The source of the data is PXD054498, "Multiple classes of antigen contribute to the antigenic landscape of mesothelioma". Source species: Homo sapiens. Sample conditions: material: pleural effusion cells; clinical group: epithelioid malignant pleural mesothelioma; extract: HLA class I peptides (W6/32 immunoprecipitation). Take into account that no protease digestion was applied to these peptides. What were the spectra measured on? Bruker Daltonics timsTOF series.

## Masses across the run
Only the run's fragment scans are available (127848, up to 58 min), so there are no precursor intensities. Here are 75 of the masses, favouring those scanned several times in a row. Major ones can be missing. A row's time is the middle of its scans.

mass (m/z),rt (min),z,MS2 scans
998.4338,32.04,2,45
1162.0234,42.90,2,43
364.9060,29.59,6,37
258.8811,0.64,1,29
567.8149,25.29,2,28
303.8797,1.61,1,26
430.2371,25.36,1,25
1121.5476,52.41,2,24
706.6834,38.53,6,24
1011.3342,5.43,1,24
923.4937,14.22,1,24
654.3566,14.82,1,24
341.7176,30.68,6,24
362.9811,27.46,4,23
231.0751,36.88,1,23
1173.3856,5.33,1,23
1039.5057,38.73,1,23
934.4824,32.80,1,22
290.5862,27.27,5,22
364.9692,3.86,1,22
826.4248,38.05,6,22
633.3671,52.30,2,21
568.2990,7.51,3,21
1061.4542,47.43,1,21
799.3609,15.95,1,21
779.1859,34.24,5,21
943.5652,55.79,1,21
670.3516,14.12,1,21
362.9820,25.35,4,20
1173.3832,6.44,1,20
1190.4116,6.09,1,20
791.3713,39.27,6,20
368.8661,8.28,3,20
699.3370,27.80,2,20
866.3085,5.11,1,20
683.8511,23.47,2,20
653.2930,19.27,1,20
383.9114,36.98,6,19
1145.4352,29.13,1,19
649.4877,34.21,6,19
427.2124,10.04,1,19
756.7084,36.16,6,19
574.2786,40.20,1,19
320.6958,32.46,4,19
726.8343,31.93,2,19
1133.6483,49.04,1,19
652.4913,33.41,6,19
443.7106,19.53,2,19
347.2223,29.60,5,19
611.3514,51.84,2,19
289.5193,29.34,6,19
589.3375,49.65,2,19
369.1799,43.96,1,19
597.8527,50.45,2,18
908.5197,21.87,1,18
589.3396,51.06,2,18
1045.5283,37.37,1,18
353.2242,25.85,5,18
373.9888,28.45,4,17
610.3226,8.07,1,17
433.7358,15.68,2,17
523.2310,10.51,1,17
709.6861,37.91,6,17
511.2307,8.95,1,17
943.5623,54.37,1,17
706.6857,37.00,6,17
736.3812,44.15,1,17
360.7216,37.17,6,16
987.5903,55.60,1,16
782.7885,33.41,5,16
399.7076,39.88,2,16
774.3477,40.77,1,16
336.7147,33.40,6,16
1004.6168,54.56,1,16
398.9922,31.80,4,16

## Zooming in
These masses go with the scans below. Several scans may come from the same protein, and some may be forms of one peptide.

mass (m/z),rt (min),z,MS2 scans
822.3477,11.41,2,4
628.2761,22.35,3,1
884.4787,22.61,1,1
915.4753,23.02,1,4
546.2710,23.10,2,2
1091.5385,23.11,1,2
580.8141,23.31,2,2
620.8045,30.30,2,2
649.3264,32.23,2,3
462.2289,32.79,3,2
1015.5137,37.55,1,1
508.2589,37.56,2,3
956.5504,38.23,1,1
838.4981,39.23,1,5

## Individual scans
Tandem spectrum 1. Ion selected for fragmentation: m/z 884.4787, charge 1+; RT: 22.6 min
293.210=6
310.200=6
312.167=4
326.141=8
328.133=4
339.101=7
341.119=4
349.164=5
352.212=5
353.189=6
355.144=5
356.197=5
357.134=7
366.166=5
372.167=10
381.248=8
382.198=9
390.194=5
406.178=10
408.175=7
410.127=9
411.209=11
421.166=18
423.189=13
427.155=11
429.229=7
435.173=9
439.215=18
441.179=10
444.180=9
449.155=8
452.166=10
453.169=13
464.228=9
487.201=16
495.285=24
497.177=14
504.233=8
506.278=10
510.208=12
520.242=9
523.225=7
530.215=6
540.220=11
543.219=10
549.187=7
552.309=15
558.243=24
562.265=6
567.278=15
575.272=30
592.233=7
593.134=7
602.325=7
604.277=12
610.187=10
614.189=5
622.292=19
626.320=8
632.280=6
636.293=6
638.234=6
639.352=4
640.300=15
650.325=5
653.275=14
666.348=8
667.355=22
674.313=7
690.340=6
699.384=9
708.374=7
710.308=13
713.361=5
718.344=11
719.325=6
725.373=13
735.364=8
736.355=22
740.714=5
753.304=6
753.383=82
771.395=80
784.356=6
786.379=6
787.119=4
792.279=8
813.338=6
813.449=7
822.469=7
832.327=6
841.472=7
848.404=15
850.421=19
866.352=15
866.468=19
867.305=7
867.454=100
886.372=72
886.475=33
Best candidate: LPVANGNSL
Reliability: confident, 99%
Fragment ions: {"867.454": "prec-NH3", "753.383": "b8", "771.395": "y8", "575.272": "y6", "495.285": "b5", "558.243": "y6-NH3", "736.355": "b8-NH3", "866.468": "prec-H2O", "487.201": "y5-NH3", "552.309": "b6", "382.198": "internal PVAN", "381.248": "b4", "504.233": "y5", "735.364": "b8-H2O", "666.348": "b7", "390.194": "y4"}

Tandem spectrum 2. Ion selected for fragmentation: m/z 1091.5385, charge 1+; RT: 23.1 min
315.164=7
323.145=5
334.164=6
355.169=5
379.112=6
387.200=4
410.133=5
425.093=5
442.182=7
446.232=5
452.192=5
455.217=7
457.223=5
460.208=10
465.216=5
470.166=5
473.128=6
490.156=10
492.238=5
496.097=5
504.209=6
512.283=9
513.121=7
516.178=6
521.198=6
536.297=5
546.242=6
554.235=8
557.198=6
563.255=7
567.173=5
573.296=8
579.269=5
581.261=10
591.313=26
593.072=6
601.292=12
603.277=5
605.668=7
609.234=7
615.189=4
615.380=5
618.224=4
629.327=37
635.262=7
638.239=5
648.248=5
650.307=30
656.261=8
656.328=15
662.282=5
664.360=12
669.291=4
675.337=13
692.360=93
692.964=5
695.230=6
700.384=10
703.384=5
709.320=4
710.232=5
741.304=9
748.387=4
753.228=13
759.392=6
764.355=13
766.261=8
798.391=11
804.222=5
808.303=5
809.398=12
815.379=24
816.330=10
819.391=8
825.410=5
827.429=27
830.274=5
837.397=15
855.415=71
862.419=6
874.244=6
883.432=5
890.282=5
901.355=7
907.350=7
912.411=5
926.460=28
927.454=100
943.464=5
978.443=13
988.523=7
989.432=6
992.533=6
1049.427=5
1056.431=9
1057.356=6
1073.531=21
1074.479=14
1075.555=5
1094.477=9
Best candidate: IYGEKTYAF
Reliability: confident, 99%
Fragment ions: {"692.360": "b6", "855.415": "b7", "629.327": "y5", "926.460": "b8", "827.429": "a7", "591.313": "b5", "815.379": "y7", "1073.531": "prec-H2O", "837.397": "b7-H2O", "1074.479": "prec-NH3", "978.443": "y8", "675.337": "b6-NH3", "664.360": "a6", "573.296": "b5-H2O", "315.164": "internal GEK", "334.164": "b3"}

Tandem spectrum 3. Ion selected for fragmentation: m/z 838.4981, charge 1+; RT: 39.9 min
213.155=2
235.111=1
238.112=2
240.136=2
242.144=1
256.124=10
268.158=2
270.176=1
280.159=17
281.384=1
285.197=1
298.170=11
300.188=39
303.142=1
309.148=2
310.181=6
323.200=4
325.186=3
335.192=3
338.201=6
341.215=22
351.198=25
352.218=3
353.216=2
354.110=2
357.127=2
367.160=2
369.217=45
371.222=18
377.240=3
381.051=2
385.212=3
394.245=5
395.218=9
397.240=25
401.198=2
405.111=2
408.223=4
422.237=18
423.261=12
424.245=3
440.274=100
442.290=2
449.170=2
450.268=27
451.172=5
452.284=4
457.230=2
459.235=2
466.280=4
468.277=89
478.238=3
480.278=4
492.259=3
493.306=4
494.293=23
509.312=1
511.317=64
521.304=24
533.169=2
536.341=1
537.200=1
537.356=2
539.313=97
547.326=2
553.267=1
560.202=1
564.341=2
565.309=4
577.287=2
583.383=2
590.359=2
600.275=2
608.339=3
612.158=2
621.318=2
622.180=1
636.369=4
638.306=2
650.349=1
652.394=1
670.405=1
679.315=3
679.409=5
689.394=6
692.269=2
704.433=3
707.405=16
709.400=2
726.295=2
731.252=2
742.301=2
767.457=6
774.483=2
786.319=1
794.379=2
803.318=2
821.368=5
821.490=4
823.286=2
Best candidate: APSLVAPAL
Reliability: confident, 99%
Fragment ions: {"539.313": "b6", "468.277": "b5", "511.317": "a6", "369.217": "b4", "300.188": "y3", "450.268": "b5-H2O", "397.240": "internal PSLV", "351.198": "b4-H2O", "521.304": "b6-H2O", "341.215": "a4", "371.222": "y4", "280.159": "internal PSL-H2O", "707.405": "b8", "298.170": "internal PSL", "256.124": "b3", "767.457": "y8", "689.394": "b8-H2O", "679.409": "a8", "821.490": "prec-NH3", "636.369": "b7", "240.136": "internal APA", "268.158": "internal VAP", "353.216": "y4-H2O", "583.383": "y6", "213.155": "internal LV", "670.405": "y7", "652.394": "y7-H2O"}

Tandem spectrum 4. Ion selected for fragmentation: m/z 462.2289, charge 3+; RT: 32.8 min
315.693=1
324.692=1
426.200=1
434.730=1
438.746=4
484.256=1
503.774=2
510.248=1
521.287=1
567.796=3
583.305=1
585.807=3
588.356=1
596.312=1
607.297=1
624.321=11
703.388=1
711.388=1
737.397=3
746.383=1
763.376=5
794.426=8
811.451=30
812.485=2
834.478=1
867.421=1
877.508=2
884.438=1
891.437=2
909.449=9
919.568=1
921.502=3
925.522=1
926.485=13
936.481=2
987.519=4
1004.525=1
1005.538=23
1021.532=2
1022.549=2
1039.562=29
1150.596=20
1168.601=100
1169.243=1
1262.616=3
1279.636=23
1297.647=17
Best candidate: SEELDGLFRRY
Reliability: confident, 99%
Fragment ions: {"1168.601": "y9", "811.451": "y6", "1039.562": "y8", "1279.636": "y10-H2O", "1150.596": "y9-H2O", "1297.647": "y10", "926.485": "y7", "624.321": "y4-NH3", "909.449": "y7-NH3", "794.426": "y6-NH3", "737.397": "y5-NH3", "1022.549": "y8-NH3"}

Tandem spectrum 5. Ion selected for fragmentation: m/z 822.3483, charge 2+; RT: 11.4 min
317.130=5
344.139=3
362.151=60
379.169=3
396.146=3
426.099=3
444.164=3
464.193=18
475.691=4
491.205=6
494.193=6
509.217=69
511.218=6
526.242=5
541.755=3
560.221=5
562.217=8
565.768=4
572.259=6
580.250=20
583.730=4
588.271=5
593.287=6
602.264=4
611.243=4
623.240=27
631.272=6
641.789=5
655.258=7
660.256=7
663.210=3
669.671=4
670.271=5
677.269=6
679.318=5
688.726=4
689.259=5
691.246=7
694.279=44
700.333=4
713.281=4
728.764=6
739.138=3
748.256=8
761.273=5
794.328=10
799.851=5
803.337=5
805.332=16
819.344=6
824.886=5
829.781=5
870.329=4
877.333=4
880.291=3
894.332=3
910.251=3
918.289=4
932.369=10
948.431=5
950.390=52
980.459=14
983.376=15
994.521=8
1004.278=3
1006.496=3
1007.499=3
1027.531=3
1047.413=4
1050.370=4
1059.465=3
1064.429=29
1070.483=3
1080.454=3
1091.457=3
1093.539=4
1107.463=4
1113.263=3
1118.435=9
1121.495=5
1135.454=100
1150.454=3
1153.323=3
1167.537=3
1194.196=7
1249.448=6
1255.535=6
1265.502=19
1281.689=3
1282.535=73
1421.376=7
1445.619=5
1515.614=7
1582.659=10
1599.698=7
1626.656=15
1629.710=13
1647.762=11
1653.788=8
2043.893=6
Best candidate: none found

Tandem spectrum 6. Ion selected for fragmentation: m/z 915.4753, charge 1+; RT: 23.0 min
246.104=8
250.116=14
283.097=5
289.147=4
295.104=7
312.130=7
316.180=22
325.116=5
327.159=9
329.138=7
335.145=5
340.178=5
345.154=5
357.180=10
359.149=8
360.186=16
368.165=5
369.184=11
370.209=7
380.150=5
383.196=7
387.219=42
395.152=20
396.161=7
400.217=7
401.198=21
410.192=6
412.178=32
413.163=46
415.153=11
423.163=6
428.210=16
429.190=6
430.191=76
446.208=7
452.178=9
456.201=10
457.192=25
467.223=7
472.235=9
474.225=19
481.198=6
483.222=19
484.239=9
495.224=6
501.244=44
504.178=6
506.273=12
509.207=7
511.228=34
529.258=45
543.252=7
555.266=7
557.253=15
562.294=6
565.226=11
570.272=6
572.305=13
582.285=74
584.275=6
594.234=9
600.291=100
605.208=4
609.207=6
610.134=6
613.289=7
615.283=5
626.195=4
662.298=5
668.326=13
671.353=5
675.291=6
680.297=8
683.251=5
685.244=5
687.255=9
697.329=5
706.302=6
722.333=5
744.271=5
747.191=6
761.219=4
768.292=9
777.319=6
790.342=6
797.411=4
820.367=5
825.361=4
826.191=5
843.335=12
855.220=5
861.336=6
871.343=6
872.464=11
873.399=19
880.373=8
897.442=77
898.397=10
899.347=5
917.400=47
Best candidate: QETAVAPSL
Reliability: confident, 99%
Fragment ions: {"600.291": "b6", "897.442": "prec-H2O", "430.191": "b4", "582.285": "b6-H2O", "413.163": "b4-NH3", "529.258": "b5", "387.219": "y4", "511.228": "b5-H2O", "412.178": "b4-H2O", "316.180": "y3", "401.198": "internal ETAV", "572.305": "a6", "359.149": "b3", "680.297": "b7-NH3", "697.329": "b7"}

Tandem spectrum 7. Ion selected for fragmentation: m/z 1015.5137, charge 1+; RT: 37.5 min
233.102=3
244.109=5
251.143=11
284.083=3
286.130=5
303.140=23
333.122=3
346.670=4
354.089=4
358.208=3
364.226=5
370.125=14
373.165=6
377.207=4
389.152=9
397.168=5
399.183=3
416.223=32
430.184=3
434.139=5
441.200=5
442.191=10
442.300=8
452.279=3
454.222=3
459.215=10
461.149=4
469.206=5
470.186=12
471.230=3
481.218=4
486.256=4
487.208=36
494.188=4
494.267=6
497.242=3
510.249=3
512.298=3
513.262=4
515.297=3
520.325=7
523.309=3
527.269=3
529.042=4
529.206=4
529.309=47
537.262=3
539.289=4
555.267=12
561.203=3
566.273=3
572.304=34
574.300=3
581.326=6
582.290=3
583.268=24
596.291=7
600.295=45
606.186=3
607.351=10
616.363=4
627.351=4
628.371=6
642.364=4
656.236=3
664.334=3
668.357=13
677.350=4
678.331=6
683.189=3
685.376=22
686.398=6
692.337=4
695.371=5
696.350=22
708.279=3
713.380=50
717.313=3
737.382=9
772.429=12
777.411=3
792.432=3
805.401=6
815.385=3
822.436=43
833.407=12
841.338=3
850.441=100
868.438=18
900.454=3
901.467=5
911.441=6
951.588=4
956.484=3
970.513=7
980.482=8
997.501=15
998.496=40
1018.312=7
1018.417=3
Best candidate: NESGVLLHF
Reliability: confident, 99%
Fragment ions: {"850.441": "b8", "713.380": "b7", "529.309": "y4", "600.295": "b6", "822.436": "a8", "998.496": "prec-NH3", "487.208": "b5", "572.304": "a6", "416.223": "y3", "583.268": "b6-NH3", "303.140": "y2", "696.350": "b7-NH3", "685.376": "y6", "997.501": "prec-H2O", "370.125": "b4-H2O", "772.429": "y7", "470.186": "b5-NH3", "833.407": "b8-NH3", "251.143": "internal LH", "459.215": "a5", "628.371": "y5", "373.165": "internal ESGV", "695.371": "b7-H2O", "901.467": "y8", "364.226": "internal LLH", "469.206": "b5-H2O", "582.290": "b6-H2O"}

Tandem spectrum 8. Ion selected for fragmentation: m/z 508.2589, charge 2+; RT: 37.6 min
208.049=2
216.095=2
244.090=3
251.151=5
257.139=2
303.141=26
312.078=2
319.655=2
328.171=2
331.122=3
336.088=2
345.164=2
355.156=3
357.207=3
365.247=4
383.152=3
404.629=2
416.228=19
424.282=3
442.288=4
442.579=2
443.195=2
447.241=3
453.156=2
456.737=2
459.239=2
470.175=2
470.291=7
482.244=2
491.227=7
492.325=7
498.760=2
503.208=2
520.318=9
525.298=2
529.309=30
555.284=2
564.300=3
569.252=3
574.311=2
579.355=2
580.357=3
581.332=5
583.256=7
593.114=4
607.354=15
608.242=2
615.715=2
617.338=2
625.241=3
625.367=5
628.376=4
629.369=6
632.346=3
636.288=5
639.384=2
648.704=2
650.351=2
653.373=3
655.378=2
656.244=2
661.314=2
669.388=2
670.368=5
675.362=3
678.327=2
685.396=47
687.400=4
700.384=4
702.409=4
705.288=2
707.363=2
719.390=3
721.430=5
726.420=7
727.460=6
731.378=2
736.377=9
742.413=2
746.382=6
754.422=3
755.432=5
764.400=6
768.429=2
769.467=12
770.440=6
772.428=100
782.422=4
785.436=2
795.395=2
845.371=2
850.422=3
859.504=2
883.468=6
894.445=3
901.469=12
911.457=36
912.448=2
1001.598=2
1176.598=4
Same neutral mass as scan 7, in a different charge state and at about the same time. The peaks in common include scan 7's y2, y3, y4, y5, y7 and y8.
Best candidate: NESGVLLHF
Reliability: confident, 99%
Fragment ions: {"772.428": "y7", "685.396": "y6", "529.309": "y4", "303.141": "y2", "416.228": "y3", "901.469": "y8", "251.151": "internal LH", "628.376": "y5", "331.122": "b3", "244.090": "b2", "357.207": "internal SGVL", "754.422": "y7-H2O", "216.095": "a2"}

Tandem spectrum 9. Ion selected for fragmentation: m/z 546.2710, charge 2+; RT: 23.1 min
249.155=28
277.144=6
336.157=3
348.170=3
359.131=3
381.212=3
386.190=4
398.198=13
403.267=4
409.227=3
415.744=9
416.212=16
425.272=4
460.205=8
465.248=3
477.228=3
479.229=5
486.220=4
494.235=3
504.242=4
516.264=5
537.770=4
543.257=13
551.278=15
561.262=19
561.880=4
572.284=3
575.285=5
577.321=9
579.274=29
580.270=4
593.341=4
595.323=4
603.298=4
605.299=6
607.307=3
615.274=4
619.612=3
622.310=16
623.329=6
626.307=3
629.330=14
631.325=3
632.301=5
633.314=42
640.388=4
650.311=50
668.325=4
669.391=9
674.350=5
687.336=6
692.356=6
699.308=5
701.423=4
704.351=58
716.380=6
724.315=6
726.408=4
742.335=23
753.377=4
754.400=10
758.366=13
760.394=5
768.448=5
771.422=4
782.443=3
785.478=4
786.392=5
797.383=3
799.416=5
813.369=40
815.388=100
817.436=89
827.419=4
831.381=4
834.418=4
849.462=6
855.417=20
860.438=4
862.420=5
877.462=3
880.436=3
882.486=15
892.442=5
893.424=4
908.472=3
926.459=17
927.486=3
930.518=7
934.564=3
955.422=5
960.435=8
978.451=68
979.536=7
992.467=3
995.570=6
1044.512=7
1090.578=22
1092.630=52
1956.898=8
Same neutral mass as scan 2, at another charge and at about the same time. Recurring here: scan 2's b6, b7, b8, y5, y7 and y8.
Best candidate: IYGEKTYAF
Reliability: confident, 99%
Fragment ions: {"815.388": "y7", "978.451": "y8", "249.155": "a2", "855.417": "b7", "926.459": "b8", "416.212": "internal GEKT", "629.330": "y5", "758.366": "y6", "960.435": "y8-H2O", "692.356": "b6", "674.350": "b6-H2O", "827.419": "a7", "797.383": "y7-H2O", "336.157": "internal TYA"}

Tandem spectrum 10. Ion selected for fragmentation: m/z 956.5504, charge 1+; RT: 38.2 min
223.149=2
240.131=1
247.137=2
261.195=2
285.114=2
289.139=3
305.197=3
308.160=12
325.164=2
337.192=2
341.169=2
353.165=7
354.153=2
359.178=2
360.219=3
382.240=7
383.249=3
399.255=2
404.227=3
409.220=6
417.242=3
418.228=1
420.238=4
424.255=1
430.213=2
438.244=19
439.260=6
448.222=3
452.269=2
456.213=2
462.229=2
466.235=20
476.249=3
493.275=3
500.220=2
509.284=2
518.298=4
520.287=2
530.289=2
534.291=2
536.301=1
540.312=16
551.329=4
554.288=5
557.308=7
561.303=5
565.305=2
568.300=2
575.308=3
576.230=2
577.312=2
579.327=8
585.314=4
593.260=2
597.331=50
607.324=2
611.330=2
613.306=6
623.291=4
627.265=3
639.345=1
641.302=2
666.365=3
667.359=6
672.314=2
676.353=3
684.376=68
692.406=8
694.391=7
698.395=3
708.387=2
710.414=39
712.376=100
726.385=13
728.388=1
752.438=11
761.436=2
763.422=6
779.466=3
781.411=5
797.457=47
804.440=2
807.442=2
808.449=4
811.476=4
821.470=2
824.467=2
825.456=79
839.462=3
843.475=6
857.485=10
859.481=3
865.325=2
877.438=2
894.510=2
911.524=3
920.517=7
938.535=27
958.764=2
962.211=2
Best candidate: VFIGTGHLL
Reliability: confident, 99%
Fragment ions: {"712.376": "b7", "825.456": "b8", "684.376": "a7", "597.331": "y6", "797.457": "a8", "710.414": "y7", "938.535": "prec-H2O", "540.312": "y5", "857.485": "y8", "579.327": "y6-H2O", "692.406": "y7-H2O", "382.240": "y3", "557.308": "b6-H2O", "439.260": "y4", "409.220": "internal TGHL", "518.298": "b5", "417.242": "b4", "839.462": "y8-H2O", "360.219": "b3", "383.249": "y3 13C", "575.308": "b6", "247.137": "b2", "807.442": "b8-H2O"}

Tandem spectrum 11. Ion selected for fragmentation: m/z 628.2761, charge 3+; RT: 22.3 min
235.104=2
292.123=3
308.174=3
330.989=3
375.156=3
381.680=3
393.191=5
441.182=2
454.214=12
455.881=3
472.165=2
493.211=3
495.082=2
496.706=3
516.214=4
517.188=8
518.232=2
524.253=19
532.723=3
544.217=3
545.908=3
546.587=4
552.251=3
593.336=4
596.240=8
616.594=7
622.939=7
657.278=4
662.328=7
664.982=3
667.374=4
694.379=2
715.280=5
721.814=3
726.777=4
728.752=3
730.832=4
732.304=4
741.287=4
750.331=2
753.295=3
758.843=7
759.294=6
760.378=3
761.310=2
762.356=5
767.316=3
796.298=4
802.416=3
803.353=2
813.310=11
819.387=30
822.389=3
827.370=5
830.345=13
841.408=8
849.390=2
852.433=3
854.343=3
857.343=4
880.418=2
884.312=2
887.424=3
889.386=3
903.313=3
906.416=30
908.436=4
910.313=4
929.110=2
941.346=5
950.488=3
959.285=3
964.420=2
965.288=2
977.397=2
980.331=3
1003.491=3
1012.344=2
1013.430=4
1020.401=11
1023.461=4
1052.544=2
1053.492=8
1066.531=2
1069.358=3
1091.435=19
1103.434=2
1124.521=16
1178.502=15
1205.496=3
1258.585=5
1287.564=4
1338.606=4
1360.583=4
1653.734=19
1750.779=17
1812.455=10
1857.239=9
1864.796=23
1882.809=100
Best candidate: no confident match

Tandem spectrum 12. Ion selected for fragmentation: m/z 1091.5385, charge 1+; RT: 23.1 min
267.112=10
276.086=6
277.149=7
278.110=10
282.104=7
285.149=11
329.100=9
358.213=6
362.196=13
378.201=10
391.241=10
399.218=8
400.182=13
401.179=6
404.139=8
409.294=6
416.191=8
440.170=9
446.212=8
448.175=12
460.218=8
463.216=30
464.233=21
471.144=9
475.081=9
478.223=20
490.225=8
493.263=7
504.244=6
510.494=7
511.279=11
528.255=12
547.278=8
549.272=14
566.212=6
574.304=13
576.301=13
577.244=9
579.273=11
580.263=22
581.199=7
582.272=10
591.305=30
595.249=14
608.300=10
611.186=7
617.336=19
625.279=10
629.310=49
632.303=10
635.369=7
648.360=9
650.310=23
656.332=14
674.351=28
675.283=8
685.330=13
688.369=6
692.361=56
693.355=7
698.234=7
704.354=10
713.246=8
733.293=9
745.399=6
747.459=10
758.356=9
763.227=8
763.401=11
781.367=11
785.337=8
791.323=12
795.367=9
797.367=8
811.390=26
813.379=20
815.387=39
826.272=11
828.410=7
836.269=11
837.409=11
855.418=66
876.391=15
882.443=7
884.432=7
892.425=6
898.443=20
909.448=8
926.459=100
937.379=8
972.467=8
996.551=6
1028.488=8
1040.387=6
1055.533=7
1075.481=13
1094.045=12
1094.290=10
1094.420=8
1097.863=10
Same precursor as scan 2 and at about the same time. Recurring here: that scan's b5, b6, b7, b8 and y7.
Best candidate: IYGEKTYAF
Reliability: confident, 99%
Fragment ions: {"926.459": "b8", "855.418": "b7", "692.361": "b6", "629.310": "y5", "815.387": "y7", "463.216": "b4", "591.305": "b5", "674.351": "b6-H2O", "478.223": "internal YGEK", "400.182": "y3", "837.409": "b7-H2O", "758.356": "y6", "797.367": "y7-H2O", "909.448": "b8-NH3", "277.149": "b2", "693.355": "b6 13C", "401.179": "y3 13C"}

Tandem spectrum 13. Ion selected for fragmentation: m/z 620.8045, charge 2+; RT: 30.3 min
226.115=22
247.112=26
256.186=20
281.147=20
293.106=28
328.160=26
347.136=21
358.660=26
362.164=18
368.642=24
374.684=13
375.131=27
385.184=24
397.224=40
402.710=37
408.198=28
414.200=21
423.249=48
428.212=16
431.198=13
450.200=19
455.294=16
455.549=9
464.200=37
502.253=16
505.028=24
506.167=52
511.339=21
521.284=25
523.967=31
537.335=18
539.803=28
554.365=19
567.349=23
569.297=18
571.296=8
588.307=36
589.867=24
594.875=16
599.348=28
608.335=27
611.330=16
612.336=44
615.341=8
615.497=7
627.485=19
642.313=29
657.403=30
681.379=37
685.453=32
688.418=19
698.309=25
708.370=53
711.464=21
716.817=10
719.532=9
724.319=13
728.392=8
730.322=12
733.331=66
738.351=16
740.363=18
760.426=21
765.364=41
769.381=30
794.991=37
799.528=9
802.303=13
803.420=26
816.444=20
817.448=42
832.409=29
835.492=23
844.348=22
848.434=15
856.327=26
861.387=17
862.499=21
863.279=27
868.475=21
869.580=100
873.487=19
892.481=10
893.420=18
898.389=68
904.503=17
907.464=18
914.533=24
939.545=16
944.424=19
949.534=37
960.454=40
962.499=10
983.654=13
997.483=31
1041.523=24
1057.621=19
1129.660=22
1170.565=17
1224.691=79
Best candidate: NEMMKVVQVY
Reliability: confident, 99%
Fragment ions: {"733.331": "b6", "506.167": "b4", "960.454": "b8", "832.409": "b7", "408.198": "b7-NH3(2+)", "375.131": "b3", "358.660": "b6-NH3(2+)", "1041.523": "b9-H2O", "347.136": "a3", "281.147": "y2"}

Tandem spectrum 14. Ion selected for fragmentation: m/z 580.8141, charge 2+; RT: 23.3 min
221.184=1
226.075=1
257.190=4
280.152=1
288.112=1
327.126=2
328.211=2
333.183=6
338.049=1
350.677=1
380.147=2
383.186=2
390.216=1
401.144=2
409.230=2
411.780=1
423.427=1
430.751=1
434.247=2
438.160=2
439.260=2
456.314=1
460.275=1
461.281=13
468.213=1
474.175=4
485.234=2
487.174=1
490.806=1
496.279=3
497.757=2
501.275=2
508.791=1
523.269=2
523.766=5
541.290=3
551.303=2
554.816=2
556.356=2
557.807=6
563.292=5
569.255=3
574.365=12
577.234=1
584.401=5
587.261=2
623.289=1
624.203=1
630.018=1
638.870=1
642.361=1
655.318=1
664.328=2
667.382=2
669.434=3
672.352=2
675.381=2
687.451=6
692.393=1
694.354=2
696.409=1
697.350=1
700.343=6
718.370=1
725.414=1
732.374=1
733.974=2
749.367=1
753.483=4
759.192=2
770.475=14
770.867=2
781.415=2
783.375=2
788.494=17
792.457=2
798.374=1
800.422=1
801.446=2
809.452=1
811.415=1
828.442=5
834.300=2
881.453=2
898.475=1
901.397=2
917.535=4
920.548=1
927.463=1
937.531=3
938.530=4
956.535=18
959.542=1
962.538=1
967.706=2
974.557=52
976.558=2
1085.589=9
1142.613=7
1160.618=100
Best candidate: GEGETLLKKW
Reliability: confident, 99%
Fragment ions: {"1160.618": "prec", "974.557": "y8", "956.535": "b9", "788.494": "y6", "461.281": "y3", "574.365": "y4", "1085.589": "y9-H2O", "700.343": "b7", "687.451": "y5", "828.442": "b8", "917.535": "y7", "938.530": "b9-H2O", "474.175": "b5", "257.190": "internal KK", "569.255": "b6-H2O", "556.356": "y4-H2O", "672.352": "a7", "587.261": "b6", "456.314": "internal TLLK", "811.415": "b8-NH3", "288.112": "internal GET"}

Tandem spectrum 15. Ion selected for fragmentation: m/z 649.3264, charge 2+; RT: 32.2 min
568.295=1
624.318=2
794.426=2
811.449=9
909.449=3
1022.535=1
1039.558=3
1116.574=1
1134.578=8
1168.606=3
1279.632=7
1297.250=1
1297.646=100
Relative to scan 4, this peptide measures about 87.03 Da lighter. Recurring here: scan 4's y6, y8 and y9.
Best candidate: EELDGLFRRY
Reliability: fairly confident, 90%
Fragment ions: {"1297.646": "prec", "811.449": "y6", "1039.558": "y8", "1168.606": "y9", "909.449": "y7-NH3", "794.426": "y6-NH3", "624.318": "y4-NH3", "1022.535": "y8-NH3", "1116.574": "b9"}

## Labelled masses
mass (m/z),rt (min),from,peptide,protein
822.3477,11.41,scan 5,unknown,-
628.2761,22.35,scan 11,unknown,-
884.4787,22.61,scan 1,LPVANGNSL,MEF2D
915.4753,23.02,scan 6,QETAVAPSL,MAPRE1
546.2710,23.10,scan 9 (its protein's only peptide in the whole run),IYGEKTYAF,SERPINB10 (rests on one peptide)
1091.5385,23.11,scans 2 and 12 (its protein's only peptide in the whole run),IYGEKTYAF,SERPINB10 (rests on one peptide)
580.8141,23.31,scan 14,GEGETLLKKW,LRRK2
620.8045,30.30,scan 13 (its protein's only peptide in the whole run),NEMMKVVQVY,TRIM33 (rests on one peptide)
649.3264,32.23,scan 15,EELDGLFRRY,MEF2D
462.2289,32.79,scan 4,SEELDGLFRRY,MEF2D
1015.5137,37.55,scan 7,NESGVLLHF,LRRK2
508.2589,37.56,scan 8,NESGVLLHF,LRRK2
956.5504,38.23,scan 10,VFIGTGHLL,LRRK2
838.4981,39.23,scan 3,APSLVAPAL,MAPRE1

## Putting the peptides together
- Scans 1, 4 and 15: 3 peptides of Myocyte-specific enhancer factor 2D (MEF2D, Q14814). These scans cover residues 121-131 and 235-243 of its 521 residues.
- Scans 3 and 6: 2 peptides of Microtubule-associated protein RP/EB family member 1 (MAPRE1, Q15691). These scans cover residues 133-146 of its 268 residues.
- Scans 7, 8, 10 and 14: 3 peptides of Leucine-rich repeat serine/threonine-protein kinase 2 (LRRK2, Q5S007). These scans cover residues 619-627, 1577-1585 and 1802-1811 of its 2527 residues.